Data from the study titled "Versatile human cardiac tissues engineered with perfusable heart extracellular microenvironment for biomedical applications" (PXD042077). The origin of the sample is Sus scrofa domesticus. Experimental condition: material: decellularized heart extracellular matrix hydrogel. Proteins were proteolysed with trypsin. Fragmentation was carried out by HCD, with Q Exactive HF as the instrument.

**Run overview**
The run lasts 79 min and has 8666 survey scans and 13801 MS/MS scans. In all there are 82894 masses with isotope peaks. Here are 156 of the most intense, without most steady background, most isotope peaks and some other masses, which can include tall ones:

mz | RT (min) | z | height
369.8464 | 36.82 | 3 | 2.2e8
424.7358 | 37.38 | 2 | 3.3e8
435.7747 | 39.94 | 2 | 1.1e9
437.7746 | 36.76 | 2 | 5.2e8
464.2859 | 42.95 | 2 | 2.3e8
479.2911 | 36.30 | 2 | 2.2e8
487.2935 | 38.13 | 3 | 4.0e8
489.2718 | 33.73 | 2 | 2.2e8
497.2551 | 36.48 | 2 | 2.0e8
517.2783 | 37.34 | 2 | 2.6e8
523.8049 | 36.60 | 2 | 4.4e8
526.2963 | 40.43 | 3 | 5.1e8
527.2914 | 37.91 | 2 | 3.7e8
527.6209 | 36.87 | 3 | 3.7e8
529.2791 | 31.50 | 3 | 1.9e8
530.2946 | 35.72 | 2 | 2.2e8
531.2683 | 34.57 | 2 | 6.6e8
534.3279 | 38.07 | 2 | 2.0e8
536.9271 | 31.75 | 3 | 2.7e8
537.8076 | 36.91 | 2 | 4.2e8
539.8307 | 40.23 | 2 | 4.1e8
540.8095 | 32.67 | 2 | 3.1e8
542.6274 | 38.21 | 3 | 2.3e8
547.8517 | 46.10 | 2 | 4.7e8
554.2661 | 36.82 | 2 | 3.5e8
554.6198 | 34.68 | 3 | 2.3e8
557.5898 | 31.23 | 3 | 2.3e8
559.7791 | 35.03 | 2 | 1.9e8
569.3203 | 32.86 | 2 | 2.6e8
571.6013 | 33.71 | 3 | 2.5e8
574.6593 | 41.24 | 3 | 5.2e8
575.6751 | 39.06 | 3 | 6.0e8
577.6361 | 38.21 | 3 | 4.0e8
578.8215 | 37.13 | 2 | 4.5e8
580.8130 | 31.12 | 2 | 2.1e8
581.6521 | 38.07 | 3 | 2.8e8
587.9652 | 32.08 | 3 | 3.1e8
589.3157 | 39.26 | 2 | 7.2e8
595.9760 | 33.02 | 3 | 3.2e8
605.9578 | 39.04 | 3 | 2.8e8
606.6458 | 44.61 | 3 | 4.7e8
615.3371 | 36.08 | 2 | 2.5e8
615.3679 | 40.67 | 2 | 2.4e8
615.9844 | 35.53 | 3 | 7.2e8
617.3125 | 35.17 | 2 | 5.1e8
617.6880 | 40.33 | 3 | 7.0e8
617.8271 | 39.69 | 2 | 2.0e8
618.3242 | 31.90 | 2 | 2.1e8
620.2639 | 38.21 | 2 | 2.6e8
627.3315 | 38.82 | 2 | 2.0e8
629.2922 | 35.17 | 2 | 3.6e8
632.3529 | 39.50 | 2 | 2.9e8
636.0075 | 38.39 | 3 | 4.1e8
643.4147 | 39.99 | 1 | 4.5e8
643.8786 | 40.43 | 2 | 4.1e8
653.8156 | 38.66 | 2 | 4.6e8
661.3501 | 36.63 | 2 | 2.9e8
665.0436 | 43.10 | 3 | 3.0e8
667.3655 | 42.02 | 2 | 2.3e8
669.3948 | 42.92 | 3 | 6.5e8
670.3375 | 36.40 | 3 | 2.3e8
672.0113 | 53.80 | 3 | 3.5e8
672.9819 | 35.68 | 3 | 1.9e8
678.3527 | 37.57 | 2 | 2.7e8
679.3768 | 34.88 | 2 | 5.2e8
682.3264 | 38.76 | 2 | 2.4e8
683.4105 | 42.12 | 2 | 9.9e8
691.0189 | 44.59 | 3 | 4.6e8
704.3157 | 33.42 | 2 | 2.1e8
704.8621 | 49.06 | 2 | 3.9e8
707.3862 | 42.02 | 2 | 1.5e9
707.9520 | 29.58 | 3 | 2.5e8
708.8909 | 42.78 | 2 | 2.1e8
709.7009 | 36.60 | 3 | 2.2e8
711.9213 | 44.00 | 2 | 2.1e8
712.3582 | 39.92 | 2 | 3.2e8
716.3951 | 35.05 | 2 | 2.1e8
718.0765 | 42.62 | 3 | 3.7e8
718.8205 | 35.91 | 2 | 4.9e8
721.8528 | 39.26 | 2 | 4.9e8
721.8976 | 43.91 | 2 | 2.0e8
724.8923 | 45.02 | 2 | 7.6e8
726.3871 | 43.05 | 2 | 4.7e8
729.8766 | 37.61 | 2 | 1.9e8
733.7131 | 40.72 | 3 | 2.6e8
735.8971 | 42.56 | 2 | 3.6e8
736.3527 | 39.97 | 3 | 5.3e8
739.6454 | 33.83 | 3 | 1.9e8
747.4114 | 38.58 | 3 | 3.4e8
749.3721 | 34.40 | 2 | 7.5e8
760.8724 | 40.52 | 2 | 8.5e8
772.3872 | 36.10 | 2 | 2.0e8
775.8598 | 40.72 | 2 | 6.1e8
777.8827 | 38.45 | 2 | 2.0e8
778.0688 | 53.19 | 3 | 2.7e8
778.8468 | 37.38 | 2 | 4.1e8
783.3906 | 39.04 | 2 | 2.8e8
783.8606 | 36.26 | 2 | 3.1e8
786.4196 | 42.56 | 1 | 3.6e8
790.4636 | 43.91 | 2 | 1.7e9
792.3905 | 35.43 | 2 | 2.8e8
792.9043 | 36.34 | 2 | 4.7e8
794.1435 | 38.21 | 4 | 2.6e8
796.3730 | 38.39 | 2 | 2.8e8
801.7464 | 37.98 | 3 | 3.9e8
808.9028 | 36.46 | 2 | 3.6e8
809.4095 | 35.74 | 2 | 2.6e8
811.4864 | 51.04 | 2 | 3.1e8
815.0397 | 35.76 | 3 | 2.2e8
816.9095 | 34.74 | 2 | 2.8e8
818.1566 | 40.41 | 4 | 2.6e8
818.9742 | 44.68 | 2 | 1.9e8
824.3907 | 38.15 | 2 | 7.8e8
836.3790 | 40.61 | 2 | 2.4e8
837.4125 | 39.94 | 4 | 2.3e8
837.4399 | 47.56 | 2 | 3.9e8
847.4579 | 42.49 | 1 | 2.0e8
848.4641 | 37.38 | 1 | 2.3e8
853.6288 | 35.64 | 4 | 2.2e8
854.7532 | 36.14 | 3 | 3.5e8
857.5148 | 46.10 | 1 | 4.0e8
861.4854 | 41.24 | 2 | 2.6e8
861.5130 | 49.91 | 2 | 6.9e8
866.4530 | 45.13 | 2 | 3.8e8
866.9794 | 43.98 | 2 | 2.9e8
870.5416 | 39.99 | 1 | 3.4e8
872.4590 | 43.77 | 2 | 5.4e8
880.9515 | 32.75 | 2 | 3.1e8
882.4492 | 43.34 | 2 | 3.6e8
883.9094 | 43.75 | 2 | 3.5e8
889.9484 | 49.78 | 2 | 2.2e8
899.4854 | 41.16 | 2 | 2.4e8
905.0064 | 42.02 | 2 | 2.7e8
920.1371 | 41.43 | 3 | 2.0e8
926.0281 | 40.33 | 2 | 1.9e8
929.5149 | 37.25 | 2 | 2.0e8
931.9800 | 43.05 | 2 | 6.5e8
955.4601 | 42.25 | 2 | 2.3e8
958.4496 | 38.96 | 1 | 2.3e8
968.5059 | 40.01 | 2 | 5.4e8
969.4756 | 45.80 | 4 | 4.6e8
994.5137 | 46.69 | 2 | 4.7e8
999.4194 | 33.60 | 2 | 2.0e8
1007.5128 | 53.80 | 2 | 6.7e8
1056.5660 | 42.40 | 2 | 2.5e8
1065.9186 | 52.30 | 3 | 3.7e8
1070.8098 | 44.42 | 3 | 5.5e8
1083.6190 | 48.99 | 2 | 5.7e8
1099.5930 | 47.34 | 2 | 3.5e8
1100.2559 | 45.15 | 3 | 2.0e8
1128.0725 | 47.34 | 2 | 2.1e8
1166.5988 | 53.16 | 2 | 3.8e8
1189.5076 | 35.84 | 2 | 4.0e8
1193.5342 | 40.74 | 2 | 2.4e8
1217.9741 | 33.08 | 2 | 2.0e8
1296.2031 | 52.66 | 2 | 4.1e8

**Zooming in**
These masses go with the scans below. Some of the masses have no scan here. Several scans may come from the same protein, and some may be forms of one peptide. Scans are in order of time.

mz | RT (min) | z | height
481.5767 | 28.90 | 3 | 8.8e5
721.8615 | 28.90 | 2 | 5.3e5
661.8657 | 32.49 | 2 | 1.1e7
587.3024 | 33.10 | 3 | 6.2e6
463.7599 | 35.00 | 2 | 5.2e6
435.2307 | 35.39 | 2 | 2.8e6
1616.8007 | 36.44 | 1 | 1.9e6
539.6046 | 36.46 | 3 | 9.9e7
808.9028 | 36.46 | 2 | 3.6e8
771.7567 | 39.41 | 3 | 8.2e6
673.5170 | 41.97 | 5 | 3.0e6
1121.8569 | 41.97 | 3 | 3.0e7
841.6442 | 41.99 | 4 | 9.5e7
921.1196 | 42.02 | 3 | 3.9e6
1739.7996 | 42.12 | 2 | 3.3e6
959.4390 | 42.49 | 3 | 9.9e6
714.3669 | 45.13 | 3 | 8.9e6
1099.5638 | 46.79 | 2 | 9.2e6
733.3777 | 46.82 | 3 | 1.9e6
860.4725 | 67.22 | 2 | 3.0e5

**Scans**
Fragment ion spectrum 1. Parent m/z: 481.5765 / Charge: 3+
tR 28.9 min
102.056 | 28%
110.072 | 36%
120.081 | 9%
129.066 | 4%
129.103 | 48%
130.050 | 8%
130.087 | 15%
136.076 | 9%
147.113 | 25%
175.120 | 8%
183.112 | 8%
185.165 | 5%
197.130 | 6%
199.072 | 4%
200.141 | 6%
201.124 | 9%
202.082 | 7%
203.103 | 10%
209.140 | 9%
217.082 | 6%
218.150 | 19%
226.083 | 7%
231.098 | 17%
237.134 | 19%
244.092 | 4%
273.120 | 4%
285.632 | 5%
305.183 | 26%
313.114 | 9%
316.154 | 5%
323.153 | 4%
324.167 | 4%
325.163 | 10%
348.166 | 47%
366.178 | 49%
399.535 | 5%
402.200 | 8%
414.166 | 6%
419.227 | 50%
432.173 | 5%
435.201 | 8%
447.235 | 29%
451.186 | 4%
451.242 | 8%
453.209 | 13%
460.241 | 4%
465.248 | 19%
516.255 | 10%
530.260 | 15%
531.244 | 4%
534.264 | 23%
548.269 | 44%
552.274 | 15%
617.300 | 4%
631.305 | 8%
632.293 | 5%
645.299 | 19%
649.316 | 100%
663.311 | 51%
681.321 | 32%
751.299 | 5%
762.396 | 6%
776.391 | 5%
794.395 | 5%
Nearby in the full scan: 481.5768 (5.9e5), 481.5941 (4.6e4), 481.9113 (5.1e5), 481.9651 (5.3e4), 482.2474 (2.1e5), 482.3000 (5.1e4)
Peak identities: [(102.056, "a1"), (110.072, "imm. H"), (129.103, "y1-18"), (130.087, "y1-17"), (147.113, "y1"), (199.072, "internal SE-18"), (200.141, "y2-18"), (201.124, "a2"), (202.082, "internal NS"), (203.103, "internal TE-28"), (209.140, "internal VH-28"), (217.082, "internal SE"), (218.150, "y2"), (226.083, "internal EN-18"), (231.098, "internal TE"), (237.134, "internal VH"), (244.092, "internal EN"), (273.120, "internal NSA"), (305.183, "y3"), (316.154, "y6-18^2+"), (324.167, "internal HVS"), (325.163, "y6^2+"), (348.166, "b3-18"), (366.178, "b3"), (402.200, "y4-17"), (419.227, "y4"), (432.173, "internal TENS"), (447.235, "b4-18"), (453.209, "internal HVSE"), (465.248, "b4"), (530.260, "y5-18"), (531.244, "y5-17"), (534.264, "b5-18"), (548.269, "y5"), (552.274, "b5"), (631.305, "y6-18"), (632.293, "y6-17"), (649.316, "y6"), (663.311, "b6-18"), (681.321, "b6"), (762.396, "y7"), (776.391, "b7-18"), (794.395, "b7")]
Call: EVHVSEITENSAK
Match confidence: very strong, 99%
From: Collagen alpha-3(VI) chain (COL6A3, A0A8D0XST9)

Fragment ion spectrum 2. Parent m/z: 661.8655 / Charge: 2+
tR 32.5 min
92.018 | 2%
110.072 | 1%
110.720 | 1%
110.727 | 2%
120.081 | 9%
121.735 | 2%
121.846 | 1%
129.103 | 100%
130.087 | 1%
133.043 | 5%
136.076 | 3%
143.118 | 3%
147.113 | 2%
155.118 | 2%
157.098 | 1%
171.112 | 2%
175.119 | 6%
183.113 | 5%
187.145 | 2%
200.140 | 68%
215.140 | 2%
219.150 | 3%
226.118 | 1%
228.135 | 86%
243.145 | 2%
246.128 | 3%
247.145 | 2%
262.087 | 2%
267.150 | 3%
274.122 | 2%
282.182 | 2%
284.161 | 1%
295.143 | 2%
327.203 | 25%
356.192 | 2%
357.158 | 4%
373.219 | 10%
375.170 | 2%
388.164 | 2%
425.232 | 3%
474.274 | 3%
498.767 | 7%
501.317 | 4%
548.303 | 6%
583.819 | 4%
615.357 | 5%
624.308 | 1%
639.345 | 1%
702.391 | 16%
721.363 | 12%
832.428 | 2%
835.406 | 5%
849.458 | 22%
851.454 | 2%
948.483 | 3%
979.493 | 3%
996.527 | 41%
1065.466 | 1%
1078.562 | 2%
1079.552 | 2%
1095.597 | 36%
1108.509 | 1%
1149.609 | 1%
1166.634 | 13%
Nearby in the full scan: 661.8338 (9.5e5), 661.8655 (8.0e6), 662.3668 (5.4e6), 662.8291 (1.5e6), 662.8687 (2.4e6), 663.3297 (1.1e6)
Peak identities: [(120.081, "imm. F"), (129.103, "a1"), (143.118, "internal AV-28"), (157.098, "b1"), (171.112, "internal AV"), (175.119, "y1"), (200.140, "a2"), (219.150, "internal VF-28"), (228.135, "b2"), (243.145, "internal NK"), (247.145, "internal VF"), (267.150, "internal FF-28"), (295.143, "internal FF"), (327.203, "b3"), (356.192, "y3-17"), (373.219, "y3"), (425.232, "y7^2+"), (474.274, "b4"), (498.767, "y8^2+"), (501.317, "y4"), (548.303, "y9^2+"), (583.819, "y10^2+"), (615.357, "y5"), (702.391, "y6"), (832.428, "y7-17"), (849.458, "y7"), (979.493, "y8-17"), (996.527, "y8"), (1078.562, "y9-17"), (1095.597, "y9"), (1149.609, "y10-17"), (1166.634, "y10")]
Call: [Carbamidomethyl]-VAVFFSNKPTR
Match confidence: moderate, 75%
From: Collagen alpha-3(VI) chain (COL6A3, A0A8D0XST9), if the peptide is right

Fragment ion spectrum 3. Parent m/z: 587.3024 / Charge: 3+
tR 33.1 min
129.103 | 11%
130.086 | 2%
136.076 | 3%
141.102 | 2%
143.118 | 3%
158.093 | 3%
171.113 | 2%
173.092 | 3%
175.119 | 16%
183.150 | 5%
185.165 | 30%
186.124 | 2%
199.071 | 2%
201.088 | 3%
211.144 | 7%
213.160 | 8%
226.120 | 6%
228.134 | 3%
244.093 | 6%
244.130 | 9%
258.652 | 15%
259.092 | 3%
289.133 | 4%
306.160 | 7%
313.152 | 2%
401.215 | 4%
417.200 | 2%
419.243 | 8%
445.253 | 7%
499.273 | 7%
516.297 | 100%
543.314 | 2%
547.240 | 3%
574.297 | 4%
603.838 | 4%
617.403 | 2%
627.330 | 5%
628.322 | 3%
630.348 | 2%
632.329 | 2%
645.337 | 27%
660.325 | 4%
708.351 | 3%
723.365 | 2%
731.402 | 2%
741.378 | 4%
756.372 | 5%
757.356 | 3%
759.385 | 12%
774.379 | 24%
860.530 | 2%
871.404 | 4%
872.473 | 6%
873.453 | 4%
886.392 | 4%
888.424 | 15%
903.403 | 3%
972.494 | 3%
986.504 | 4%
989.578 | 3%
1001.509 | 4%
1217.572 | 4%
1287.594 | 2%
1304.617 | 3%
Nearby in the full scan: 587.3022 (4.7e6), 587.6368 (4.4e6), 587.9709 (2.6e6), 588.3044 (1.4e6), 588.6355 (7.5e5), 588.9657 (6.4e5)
Peak identities: [(158.093, "y1-17"), (175.119, "y1"), (183.150, "internal PL-28"), (185.165, "a2"), (211.144, "internal PL"), (213.160, "b2"), (228.134, "internal LN"), (244.093, "internal NE"), (244.130, "internal DK"), (258.652, "y4^2+"), (259.092, "internal EE"), (289.133, "y2-17"), (306.160, "y2"), (417.200, "internal SSEL"), (419.243, "y3"), (499.273, "y4-17"), (516.297, "y4"), (543.314, "b5"), (627.330, "y5-18"), (630.348, "b6"), (645.337, "y5"), (708.351, "y12-17^2+"), (741.378, "b7-18"), (756.372, "y6-18"), (757.356, "y6-17"), (759.385, "b7"), (774.379, "y6"), (871.404, "y7-17"), (872.473, "b8"), (888.424, "y7"), (986.504, "b9"), (1001.509, "y8"), (1217.572, "y10"), (1287.594, "y11-17"), (1304.617, "y11")]
Call: LVDKSSELNEEPLMR
Match confidence: very strong, 99%
From: Collagen alpha-3(VI) chain (COL6A3, A0A8D0XST9)

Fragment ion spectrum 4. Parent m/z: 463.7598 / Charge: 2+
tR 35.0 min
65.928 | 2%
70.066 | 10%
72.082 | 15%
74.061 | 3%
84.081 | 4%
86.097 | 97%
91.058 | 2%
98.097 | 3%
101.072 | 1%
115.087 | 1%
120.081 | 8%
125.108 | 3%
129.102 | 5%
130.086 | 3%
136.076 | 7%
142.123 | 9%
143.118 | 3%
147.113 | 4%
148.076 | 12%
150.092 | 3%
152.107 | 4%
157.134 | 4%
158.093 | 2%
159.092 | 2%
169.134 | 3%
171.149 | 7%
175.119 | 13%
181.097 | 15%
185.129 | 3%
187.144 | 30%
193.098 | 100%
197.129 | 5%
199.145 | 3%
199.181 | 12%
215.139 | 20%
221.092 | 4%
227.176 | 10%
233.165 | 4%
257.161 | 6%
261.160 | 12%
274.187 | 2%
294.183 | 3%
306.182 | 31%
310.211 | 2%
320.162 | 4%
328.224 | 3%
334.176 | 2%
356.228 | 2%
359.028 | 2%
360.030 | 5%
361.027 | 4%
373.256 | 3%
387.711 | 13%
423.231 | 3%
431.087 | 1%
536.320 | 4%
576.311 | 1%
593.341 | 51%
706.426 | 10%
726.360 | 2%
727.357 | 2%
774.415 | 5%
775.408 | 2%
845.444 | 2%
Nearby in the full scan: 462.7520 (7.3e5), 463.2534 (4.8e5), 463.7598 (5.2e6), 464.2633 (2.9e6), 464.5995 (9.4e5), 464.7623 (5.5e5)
Peak identities: [(72.082, "imm. V"), (86.097, "imm. L/I"), (136.076, "imm. Y"), (158.093, "y1-17"), (171.149, "internal VV-28"), (175.119, "y1"), (193.098, "a1"), (199.145, "internal VV"), (221.092, "b1"), (257.161, "y2-17"), (274.187, "y2"), (306.182, "a2"), (320.162, "internal GYV"), (334.176, "b2"), (356.228, "y3-17"), (373.256, "y3"), (536.320, "y4"), (576.311, "y5-17"), (593.341, "y5"), (706.426, "y6")]
Call: [Carbamidomethyl]-YIGYVVR
Match confidence: strong, 85%
From: Collagen alpha-3(VI) chain (COL6A3, A0A8D0XST9)

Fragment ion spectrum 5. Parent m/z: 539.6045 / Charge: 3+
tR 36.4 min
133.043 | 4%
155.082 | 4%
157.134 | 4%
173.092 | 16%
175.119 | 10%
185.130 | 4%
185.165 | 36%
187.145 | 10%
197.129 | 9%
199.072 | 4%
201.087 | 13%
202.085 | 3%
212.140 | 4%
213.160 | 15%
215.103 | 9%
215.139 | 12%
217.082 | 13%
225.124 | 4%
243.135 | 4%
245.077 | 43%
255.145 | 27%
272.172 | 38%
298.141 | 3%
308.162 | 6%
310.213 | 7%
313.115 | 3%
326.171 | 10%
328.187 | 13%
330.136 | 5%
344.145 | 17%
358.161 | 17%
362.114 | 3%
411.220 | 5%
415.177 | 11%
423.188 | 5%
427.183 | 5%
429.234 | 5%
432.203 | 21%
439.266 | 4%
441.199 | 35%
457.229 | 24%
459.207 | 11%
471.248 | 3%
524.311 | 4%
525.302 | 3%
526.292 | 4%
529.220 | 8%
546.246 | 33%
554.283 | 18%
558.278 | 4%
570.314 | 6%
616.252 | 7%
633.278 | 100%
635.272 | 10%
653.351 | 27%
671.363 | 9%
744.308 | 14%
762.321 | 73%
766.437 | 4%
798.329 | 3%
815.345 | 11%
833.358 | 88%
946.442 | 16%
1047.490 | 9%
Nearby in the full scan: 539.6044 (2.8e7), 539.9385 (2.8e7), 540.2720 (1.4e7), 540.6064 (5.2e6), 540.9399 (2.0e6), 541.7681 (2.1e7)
Peak identities: [(133.043, "imm. C(cam)"), (157.134, "internal IA-28"), (173.092, "internal AE-28"), (175.119, "y1"), (185.130, "internal IA"), (185.165, "a2"), (187.145, "internal LT-28"), (197.129, "internal LT-18"), (199.072, "internal ES-18"), (201.087, "internal AE"), (202.085, "internal SN"), (213.160, "b2"), (215.103, "internal VD"), (215.139, "internal LT"), (217.082, "internal ES"), (225.124, "internal EL-18"), (243.135, "internal EL"), (245.077, "internal DE"), (255.145, "y2-17"), (272.172, "y2"), (328.187, "b3"), (344.145, "internal VDE"), (358.161, "internal DEL"), (362.114, "internal SNC[Carbamidomethyl]"), (415.177, "y3-17"), (429.234, "a4"), (432.203, "y3"), (457.229, "b4"), (459.207, "internal DELT"), (529.220, "y4-17"), (546.246, "y4"), (570.314, "b5"), (616.252, "y5-17"), (633.278, "y5"), (653.351, "b6-18"), (671.363, "b6"), (744.308, "y6-18"), (762.321, "y6"), (766.437, "b7-18"), (815.345, "y7-18"), (833.358, "y7"), (946.442, "y8"), (1047.490, "y9")]
Call: IVDELTIAESNC[Carbamidomethyl]PR
Match confidence: very strong, 99%
From: Collagen alpha-3(VI) chain (COL6A3, A0A8D0XST9)

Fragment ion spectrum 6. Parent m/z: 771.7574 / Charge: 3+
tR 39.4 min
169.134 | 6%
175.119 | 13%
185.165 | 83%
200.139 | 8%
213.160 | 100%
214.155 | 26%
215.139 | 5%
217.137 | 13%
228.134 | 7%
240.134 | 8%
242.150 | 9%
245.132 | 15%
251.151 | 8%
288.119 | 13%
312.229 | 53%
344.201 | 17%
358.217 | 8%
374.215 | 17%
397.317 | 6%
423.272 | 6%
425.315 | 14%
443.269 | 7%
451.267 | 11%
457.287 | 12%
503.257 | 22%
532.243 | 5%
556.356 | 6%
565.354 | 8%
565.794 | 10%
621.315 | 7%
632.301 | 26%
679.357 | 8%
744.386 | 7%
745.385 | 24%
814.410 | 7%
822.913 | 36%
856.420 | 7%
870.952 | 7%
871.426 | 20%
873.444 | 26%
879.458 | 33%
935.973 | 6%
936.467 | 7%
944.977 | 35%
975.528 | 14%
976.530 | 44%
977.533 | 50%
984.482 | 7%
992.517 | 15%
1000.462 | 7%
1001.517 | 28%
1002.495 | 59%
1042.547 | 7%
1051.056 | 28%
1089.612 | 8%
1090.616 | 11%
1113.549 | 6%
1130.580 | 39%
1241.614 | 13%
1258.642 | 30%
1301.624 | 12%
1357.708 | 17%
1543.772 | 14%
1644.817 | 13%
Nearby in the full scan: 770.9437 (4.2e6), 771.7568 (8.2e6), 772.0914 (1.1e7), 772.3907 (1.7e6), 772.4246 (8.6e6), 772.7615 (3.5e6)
Peak identities: [(175.119, "y1"), (185.165, "a2"), (200.139, "internal VQ-28"), (213.160, "b2"), (214.155, "internal QL-28"), (215.139, "internal LT"), (217.137, "internal LM-28"), (228.134, "internal VQ"), (242.150, "internal QL"), (245.132, "internal LM"), (288.119, "internal TGE"), (312.229, "b3"), (344.201, "internal VLM"), (358.217, "internal LML"), (374.215, "y3"), (397.317, "a4"), (425.315, "b4"), (443.269, "internal VVLM"), (457.287, "internal VLML"), (503.257, "y4"), (556.356, "b5"), (565.794, "y9^2+"), (621.315, "y10-17^2+"), (632.301, "y5"), (679.357, "y11^2+"), (745.385, "y6"), (822.913, "y14^2+"), (856.420, "y7-17"), (873.444, "y7"), (879.458, "y15^2+"), (935.973, "y16-18^2+"), (936.467, "y16-17^2+"), (944.977, "y16^2+"), (984.482, "y8-18"), (992.517, "y17-18^2+"), (1001.517, "y17^2+"), (1002.495, "y8"), (1042.547, "y18-17^2+"), (1051.056, "y18^2+"), (1113.549, "y9-17"), (1130.580, "y9"), (1241.614, "y10-17"), (1258.642, "y10"), (1357.708, "y11"), (1543.772, "y13"), (1644.817, "y14")]
Call: IVVLMLTGEVQKEQLEEAQR
Match confidence: very strong, 99%
From: Collagen alpha-3(VI) chain (COL6A3, A0A8D0XST9)

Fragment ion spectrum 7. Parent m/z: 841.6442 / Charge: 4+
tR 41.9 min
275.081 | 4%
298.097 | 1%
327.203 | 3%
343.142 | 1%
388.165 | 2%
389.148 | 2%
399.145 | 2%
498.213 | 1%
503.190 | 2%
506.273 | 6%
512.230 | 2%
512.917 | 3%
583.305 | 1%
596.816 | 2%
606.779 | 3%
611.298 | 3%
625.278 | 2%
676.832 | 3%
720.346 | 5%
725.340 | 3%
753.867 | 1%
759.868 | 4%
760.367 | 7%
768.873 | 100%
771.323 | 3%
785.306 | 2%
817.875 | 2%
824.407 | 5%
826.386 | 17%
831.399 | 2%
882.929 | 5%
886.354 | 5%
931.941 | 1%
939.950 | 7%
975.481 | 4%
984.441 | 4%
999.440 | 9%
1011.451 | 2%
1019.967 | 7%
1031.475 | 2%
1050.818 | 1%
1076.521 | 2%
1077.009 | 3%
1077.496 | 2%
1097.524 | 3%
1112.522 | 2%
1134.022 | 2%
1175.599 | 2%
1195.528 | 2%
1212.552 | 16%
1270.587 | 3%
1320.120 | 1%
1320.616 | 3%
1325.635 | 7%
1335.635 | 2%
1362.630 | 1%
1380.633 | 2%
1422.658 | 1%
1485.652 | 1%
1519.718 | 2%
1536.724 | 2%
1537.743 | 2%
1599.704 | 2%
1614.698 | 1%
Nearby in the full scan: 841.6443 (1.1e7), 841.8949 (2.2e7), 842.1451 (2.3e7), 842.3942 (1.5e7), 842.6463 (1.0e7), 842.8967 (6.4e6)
Peak identities: [(275.081, "internal C[Carbamidomethyl]N"), (298.097, "internal C[Carbamidomethyl]H"), (327.203, "b3"), (388.165, "internal IC[Carbamidomethyl]N"), (389.148, "internal C[Carbamidomethyl]LD"), (399.145, "internal TC[Carbamidomethyl]H"), (498.213, "internal TC[Carbamidomethyl]HV"), (503.190, "internal DIC[Carbamidomethyl]N"), (506.273, "y4"), (512.230, "internal LTC[Carbamidomethyl]H"), (512.917, "y13^3+"), (596.816, "y10^2+"), (606.779, "b10^2+"), (676.832, "y11^2+"), (720.346, "y12^2+"), (725.340, "b6"), (759.868, "y13-18^2+"), (760.367, "y13-17^2+"), (768.873, "y13^2+"), (817.875, "y14-17^2+"), (824.407, "b7"), (826.386, "y14^2+"), (882.929, "y15^2+"), (939.950, "y16^2+"), (975.481, "y8-17"), (984.441, "b8"), (1011.451, "y17-17^2+"), (1019.967, "y17^2+"), (1050.818, "y26^3+"), (1097.524, "b9"), (1134.022, "y19^2+"), (1175.599, "y10-17"), (1195.528, "b10-17"), (1212.552, "b10"), (1270.587, "y21^2+"), (1320.120, "y22^2+"), (1320.616, "y22^2+ isotope"), (1325.635, "b11"), (1335.635, "y11-17"), (1422.658, "y12-17"), (1519.718, "y13-17"), (1599.704, "b13")]
Call: NVLTC[Carbamidomethyl]HVC[Carbamidomethyl]LDIC[Carbamidomethyl]NIDPSC[Carbamidomethyl]SLGSWRPSFR
Match confidence: very strong, 99%
From: Collagen alpha-3(VI) chain (COL6A3, A0A8D0XST9)

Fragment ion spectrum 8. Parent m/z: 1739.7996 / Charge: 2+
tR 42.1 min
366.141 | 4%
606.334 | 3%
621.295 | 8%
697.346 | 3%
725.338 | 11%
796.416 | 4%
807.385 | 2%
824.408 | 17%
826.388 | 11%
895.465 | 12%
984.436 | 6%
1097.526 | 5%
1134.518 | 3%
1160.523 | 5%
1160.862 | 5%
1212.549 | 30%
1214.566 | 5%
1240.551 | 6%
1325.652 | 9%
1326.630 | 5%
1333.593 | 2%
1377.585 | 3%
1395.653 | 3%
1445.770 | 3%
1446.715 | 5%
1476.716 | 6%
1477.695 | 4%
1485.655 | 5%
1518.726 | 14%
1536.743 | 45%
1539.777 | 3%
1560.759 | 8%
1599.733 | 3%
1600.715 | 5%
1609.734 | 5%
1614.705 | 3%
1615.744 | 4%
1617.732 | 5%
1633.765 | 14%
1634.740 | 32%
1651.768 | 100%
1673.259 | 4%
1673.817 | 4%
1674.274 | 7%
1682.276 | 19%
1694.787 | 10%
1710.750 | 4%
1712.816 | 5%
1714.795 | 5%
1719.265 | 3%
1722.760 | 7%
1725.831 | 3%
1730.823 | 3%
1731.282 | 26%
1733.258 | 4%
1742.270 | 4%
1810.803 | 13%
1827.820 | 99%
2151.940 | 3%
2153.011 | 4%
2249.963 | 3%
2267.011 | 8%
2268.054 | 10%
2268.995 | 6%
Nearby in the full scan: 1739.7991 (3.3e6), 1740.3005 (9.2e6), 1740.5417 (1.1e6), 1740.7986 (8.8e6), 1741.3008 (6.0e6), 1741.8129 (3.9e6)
Against scan 7, this peptide measures about 115.04 Da heavier. Recurring here: that scan's b6, b7, b8, b9, b10, b11 and b13. Shifted by that mass, divided by the ion's charge: that scan's y4 to 621.295 (y5 here), y13^2+ to 826.388 (y14^2+ here).
Peak identities: [(621.295, "y5"), (697.346, "a6"), (725.338, "b6"), (796.416, "a7"), (807.385, "b7-17"), (824.408, "b7"), (826.388, "y14^2+"), (984.436, "b8"), (1097.526, "b9"), (1212.549, "b10"), (1325.652, "b11"), (1485.655, "b12"), (1599.733, "b13"), (1633.765, "y14-18"), (1634.740, "y14-17"), (1651.768, "y14"), (1673.259, "b28^2+"), (1674.274, "y28-17^2+"), (1694.787, "b14-18"), (1712.816, "b14"), (1731.282, "precursor-17^2+"), (1810.803, "b15-17"), (1827.820, "b15"), (2267.011, "y19")]
Call: NVLTC[Carbamidomethyl]HVC[Carbamidomethyl]LDIC[Carbamidomethyl]NIDPSC[Carbamidomethyl]SLGSWRPSFRD
Match confidence: strong, 90%
From: Collagen alpha-3(VI) chain (COL6A3, A0A8D0XST9)

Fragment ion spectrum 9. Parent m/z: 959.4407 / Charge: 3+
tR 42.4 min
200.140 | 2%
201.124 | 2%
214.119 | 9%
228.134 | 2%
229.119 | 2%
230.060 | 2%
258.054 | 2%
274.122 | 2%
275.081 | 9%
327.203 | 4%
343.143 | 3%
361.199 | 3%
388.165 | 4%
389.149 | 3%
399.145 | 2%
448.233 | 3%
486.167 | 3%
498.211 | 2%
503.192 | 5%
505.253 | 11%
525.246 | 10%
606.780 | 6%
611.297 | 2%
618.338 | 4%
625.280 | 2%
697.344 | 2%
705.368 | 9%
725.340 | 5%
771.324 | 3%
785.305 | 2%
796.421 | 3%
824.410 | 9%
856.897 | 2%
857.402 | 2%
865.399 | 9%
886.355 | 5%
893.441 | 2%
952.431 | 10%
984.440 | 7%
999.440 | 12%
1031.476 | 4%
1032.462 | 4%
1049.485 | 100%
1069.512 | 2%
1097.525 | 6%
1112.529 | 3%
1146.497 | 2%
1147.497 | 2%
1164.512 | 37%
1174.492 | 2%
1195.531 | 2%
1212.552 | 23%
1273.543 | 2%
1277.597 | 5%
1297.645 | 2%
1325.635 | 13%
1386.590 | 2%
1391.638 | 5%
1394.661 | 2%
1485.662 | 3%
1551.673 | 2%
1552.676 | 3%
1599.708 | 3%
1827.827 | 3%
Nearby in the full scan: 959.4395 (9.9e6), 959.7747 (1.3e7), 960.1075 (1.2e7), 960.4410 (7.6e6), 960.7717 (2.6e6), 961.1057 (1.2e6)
Compared with scan 7, this peptide measures about 487.25 Da lighter. Recurring here: that scan's b6, b7, b8, b9, b10, b10^2+, b11 and b13. Shifted by that mass, divided by the ion's charge: that scan's y13^2+ to 525.246 (y9^2+ here).
Peak identities: [(200.140, "internal NI-28"), (201.124, "internal SL"), (214.119, "b2"), (228.134, "internal NI"), (229.119, "internal LD"), (274.122, "internal C[Carbamidomethyl]L"), (275.081, "internal C[Carbamidomethyl]N"), (327.203, "b3"), (361.199, "y2"), (388.165, "internal IC[Carbamidomethyl]N"), (389.149, "internal C[Carbamidomethyl]LD"), (399.145, "internal TC[Carbamidomethyl]H"), (448.233, "y3"), (498.211, "internal TC[Carbamidomethyl]HV"), (503.192, "internal DIC[Carbamidomethyl]N"), (505.253, "y4"), (525.246, "y9^2+"), (606.780, "b10^2+"), (618.338, "y5"), (697.344, "a6"), (705.368, "y6"), (725.340, "b6"), (824.410, "b7"), (856.897, "b14^2+"), (857.402, "b14^2+ isotope"), (865.399, "y7"), (952.431, "y8"), (984.440, "b8"), (1031.476, "y9-18"), (1032.462, "y9-17"), (1049.485, "y9"), (1097.525, "b9"), (1146.497, "y10-18"), (1147.497, "y10-18 isotope"), (1164.512, "y10"), (1195.531, "b10-17"), (1212.552, "b10"), (1277.597, "y11"), (1297.645, "a11"), (1325.635, "b11"), (1391.638, "y12"), (1485.662, "b12"), (1551.673, "y13"), (1552.676, "y13 isotope"), (1599.708, "b13"), (1827.827, "b15")]
Call: NVLTC[Carbamidomethyl]HVC[Carbamidomethyl]LDIC[Carbamidomethyl]NIDPSC[Carbamidomethyl]SLGSWR
Match confidence: very strong, 99%
From: Collagen alpha-3(VI) chain (COL6A3, A0A8D0XST9)

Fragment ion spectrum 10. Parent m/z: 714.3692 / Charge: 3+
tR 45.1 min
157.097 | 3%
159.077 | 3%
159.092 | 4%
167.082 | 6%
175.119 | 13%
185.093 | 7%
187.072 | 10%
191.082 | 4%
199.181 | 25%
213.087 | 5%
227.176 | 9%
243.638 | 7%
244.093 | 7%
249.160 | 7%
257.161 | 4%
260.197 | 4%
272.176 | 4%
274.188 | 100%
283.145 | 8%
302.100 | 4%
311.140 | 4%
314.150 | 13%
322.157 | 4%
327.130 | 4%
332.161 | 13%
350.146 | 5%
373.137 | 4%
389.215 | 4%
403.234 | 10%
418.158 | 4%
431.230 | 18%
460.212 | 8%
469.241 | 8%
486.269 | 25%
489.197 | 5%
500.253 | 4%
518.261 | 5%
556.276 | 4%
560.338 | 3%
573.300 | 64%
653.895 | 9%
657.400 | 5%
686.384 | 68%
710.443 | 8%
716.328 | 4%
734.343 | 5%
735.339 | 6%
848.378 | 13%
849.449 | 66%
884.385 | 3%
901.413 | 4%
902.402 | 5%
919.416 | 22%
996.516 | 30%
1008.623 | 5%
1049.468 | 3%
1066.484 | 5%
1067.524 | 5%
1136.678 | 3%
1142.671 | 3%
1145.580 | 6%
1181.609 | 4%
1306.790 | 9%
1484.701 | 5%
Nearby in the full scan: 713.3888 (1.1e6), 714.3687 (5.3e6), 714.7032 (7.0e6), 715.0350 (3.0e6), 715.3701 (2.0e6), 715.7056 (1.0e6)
Peak identities: [(157.097, "internal PS-28"), (167.082, "internal PS-18"), (175.119, "y1"), (185.093, "internal PS"), (199.181, "a2"), (213.087, "internal PD"), (227.176, "b2"), (243.638, "y4^2+"), (244.093, "internal EN"), (257.161, "y2-17"), (274.188, "y2"), (283.145, "internal FY-28"), (311.140, "internal FY"), (314.150, "internal PSF-18"), (332.161, "internal PSF"), (389.215, "y3"), (418.158, "internal SSEN"), (431.230, "internal PSFV"), (469.241, "y4-17"), (486.269, "y4"), (518.261, "internal PSFVS"), (556.276, "y5-17"), (573.300, "y5"), (657.400, "b6"), (686.384, "y6"), (734.343, "y13-17^2+"), (849.449, "y7"), (996.516, "y8"), (1145.580, "b11"), (1484.701, "y13")]
Call: LLPSFVSSENAFYLSPDVR
Match confidence: very strong, 99%
From: Collagen alpha-3(VI) chain (COL6A3, A0A8D0XST9)

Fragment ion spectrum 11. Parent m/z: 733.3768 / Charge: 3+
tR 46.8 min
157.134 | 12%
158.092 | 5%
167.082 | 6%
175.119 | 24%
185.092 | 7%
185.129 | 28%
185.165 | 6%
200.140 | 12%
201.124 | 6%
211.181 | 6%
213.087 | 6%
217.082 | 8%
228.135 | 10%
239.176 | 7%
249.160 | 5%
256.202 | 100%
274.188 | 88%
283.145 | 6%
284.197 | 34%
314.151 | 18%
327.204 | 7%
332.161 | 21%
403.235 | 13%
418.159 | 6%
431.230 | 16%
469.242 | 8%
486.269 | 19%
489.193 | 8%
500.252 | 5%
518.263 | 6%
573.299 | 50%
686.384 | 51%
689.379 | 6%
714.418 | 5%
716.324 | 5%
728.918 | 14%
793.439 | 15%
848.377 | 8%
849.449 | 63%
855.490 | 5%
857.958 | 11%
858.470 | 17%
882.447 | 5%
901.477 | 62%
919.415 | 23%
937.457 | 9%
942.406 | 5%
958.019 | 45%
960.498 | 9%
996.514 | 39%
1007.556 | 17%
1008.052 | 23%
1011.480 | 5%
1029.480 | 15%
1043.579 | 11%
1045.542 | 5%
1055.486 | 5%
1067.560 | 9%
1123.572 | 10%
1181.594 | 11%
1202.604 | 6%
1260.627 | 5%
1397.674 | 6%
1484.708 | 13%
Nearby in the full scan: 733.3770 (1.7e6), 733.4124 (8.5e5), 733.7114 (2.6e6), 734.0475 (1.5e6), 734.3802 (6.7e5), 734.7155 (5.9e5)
Against scan 10, the neutral mass is about 57.02 Da heavier. Shared peaks include scan 10's y1, y2, y4, y5, y6, y7, y8 and y13. Moved by the same mass: scan 10's b2 to 284.197, b6 to 714.418, b11 to 1202.604.
Peak identities: [(158.092, "y1-17"), (167.082, "internal PS-18"), (175.119, "y1"), (185.092, "internal PS"), (201.124, "internal LS"), (213.087, "internal PD"), (217.082, "internal SE"), (256.202, "a2"), (274.188, "y2"), (284.197, "b2"), (314.151, "internal PSF-18"), (332.161, "internal PSF"), (418.159, "internal SSEN"), (431.230, "internal PSFV"), (469.242, "y4-17"), (486.269, "y4"), (518.263, "internal PSFVS"), (573.299, "y5"), (686.384, "y6"), (714.418, "b6"), (849.449, "y7"), (996.514, "y8"), (1067.560, "y9"), (1181.594, "y10"), (1202.604, "b11"), (1397.674, "y12"), (1484.708, "y13")]
Call: [Carbamidomethyl]-LLPSFVSSENAFYLSPDVR
Match confidence: weak, 55%
From: Collagen alpha-3(VI) chain (COL6A3, A0A8D0XST9), if the peptide is right

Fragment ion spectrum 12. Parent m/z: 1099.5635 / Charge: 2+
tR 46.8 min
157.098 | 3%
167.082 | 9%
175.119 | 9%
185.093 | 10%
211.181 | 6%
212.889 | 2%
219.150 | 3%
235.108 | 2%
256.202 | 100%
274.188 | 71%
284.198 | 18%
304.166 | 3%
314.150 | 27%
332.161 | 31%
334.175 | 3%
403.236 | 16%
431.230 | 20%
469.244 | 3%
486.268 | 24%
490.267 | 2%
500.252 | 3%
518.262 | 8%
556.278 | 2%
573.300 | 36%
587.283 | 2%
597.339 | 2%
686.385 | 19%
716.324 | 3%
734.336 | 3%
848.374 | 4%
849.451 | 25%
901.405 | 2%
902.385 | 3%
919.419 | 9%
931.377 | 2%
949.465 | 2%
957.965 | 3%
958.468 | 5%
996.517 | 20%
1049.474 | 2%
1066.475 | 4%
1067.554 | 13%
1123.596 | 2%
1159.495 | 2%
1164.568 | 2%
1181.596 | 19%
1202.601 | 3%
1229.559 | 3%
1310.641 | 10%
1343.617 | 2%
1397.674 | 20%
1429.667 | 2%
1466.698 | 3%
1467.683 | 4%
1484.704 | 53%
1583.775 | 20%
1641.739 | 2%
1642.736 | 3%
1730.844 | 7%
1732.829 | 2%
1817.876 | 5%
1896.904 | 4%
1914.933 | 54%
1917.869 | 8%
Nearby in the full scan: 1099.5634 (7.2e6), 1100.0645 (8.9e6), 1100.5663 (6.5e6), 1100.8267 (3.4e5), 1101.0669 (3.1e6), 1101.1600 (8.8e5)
Relative to scan 10, this peptide measures about 57.03 Da heavier. Shared peaks include scan 10's y1, y2, y4, y5, y6, y7, y8 and y13. Shifted by that mass: scan 10's b2 to 284.198, b11 to 1202.601.
Peak identities: [(157.098, "internal PS-28"), (167.082, "internal PS-18"), (175.119, "y1"), (185.093, "internal PS"), (235.108, "internal SF"), (256.202, "a2"), (274.188, "y2"), (284.198, "b2"), (314.150, "internal PSF-18"), (332.161, "internal PSF"), (334.175, "internal SFV"), (431.230, "internal PSFV"), (469.244, "y4-17"), (486.268, "y4"), (518.262, "internal PSFVS"), (556.278, "y5-17"), (573.300, "y5"), (597.339, "b5-18"), (686.385, "y6"), (734.336, "y13-17^2+"), (849.451, "y7"), (957.965, "y17^2+"), (958.468, "y17^2+ isotope"), (996.517, "y8"), (1067.554, "y9"), (1164.568, "y10-17"), (1181.596, "y10"), (1202.601, "b11"), (1310.641, "y11"), (1397.674, "y12"), (1466.698, "y13-18"), (1467.683, "y13-17"), (1484.704, "y13"), (1583.775, "y14"), (1730.844, "y15"), (1817.876, "y16"), (1896.904, "y17-18"), (1914.933, "y17")]
Call: [Carbamidomethyl]-LLPSFVSSENAFYLSPDVR
Match confidence: weak, 55%
From: Collagen alpha-3(VI) chain (COL6A3, A0A8D0XST9), if the peptide is right

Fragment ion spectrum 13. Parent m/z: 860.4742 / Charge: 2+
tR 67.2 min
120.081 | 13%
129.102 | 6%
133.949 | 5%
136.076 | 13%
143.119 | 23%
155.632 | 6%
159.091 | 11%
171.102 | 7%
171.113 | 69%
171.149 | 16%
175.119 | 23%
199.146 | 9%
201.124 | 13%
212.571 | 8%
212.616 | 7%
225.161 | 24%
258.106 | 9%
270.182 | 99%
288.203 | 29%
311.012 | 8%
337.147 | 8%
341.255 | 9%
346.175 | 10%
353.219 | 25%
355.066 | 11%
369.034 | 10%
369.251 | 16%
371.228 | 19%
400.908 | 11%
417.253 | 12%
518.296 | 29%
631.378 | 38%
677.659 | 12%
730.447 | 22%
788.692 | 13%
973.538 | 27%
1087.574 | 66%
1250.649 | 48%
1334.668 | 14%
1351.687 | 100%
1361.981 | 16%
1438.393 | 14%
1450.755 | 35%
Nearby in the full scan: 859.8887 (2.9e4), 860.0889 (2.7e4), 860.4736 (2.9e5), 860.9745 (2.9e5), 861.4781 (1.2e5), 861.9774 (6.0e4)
Peak identities: [(136.076, "imm. Y"), (143.119, "a2"), (171.113, "b2"), (171.149, "internal VV-28"), (175.119, "y1"), (199.146, "internal VV"), (201.124, "internal VT"), (270.182, "b3"), (288.203, "y2"), (341.255, "a4"), (369.251, "b4"), (371.228, "internal AVVT"), (518.296, "y4"), (631.378, "y5"), (730.447, "y6"), (973.538, "y8"), (1087.574, "y9"), (1250.649, "y10"), (1334.668, "y11-17"), (1351.687, "y11"), (1450.755, "y12")]
Call: VAVVTYNNEVITEIR
Match confidence: strong, 90%
From: Collagen alpha-3(VI) chain (COL6A3, A0A8D0XST9)

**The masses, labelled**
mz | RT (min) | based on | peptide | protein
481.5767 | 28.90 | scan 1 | EVHVSEITENSAK | COL6A3
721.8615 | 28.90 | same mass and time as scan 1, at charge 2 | EVHVSEITENSAK | COL6A3
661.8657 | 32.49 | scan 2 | [Carbamidomethyl]-VAVFFSNKPTR (uncertain) | COL6A3, if the peptide is right
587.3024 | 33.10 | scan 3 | LVDKSSELNEEPLMR | COL6A3
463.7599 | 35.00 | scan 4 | [Carbamidomethyl]-YIGYVVR | COL6A3
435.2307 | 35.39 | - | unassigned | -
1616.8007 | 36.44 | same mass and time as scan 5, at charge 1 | IVDELTIAESNC[Carbamidomethyl]PR | COL6A3
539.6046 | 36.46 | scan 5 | IVDELTIAESNC[Carbamidomethyl]PR | COL6A3
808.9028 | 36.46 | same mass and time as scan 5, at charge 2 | IVDELTIAESNC[Carbamidomethyl]PR | COL6A3
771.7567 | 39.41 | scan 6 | IVVLMLTGEVQKEQLEEAQR | COL6A3
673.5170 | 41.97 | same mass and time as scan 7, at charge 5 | NVLTC[Carbamidomethyl]HVC[Carbamidomethyl]LDIC[Carbamidomethyl]NIDPSC[Carbamidomethyl]SLGSWRPSFR | COL6A3
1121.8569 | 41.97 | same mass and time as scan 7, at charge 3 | NVLTC[Carbamidomethyl]HVC[Carbamidomethyl]LDIC[Carbamidomethyl]NIDPSC[Carbamidomethyl]SLGSWRPSFR | COL6A3
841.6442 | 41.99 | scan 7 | NVLTC[Carbamidomethyl]HVC[Carbamidomethyl]LDIC[Carbamidomethyl]NIDPSC[Carbamidomethyl]SLGSWRPSFR | COL6A3
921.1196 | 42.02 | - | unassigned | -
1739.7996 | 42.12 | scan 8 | NVLTC[Carbamidomethyl]HVC[Carbamidomethyl]LDIC[Carbamidomethyl]NIDPSC[Carbamidomethyl]SLGSWRPSFRD | COL6A3
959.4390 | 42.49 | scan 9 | NVLTC[Carbamidomethyl]HVC[Carbamidomethyl]LDIC[Carbamidomethyl]NIDPSC[Carbamidomethyl]SLGSWR | COL6A3
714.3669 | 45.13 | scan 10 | LLPSFVSSENAFYLSPDVR | COL6A3
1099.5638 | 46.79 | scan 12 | [Carbamidomethyl]-LLPSFVSSENAFYLSPDVR (uncertain) | COL6A3, if the peptide is right
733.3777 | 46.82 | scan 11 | [Carbamidomethyl]-LLPSFVSSENAFYLSPDVR (uncertain) | COL6A3, if the peptide is right
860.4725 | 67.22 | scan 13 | VAVVTYNNEVITEIR | COL6A3

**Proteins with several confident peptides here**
- Scans 1, 3, 4, 5, 6, 7, 8, 9, 10 and 13: 10 peptides of Collagen alpha-3(VI) chain (COL6A3, A0A8D0XST9). These scans cover residues 2427-2440, 2444-2458, 2579-2607, 2640-2646, 2737-2756, 2796-2810, 2814-2832 and 3008-3020 of its 3191 residues. Scans 2, 11 and 12 may belong here too.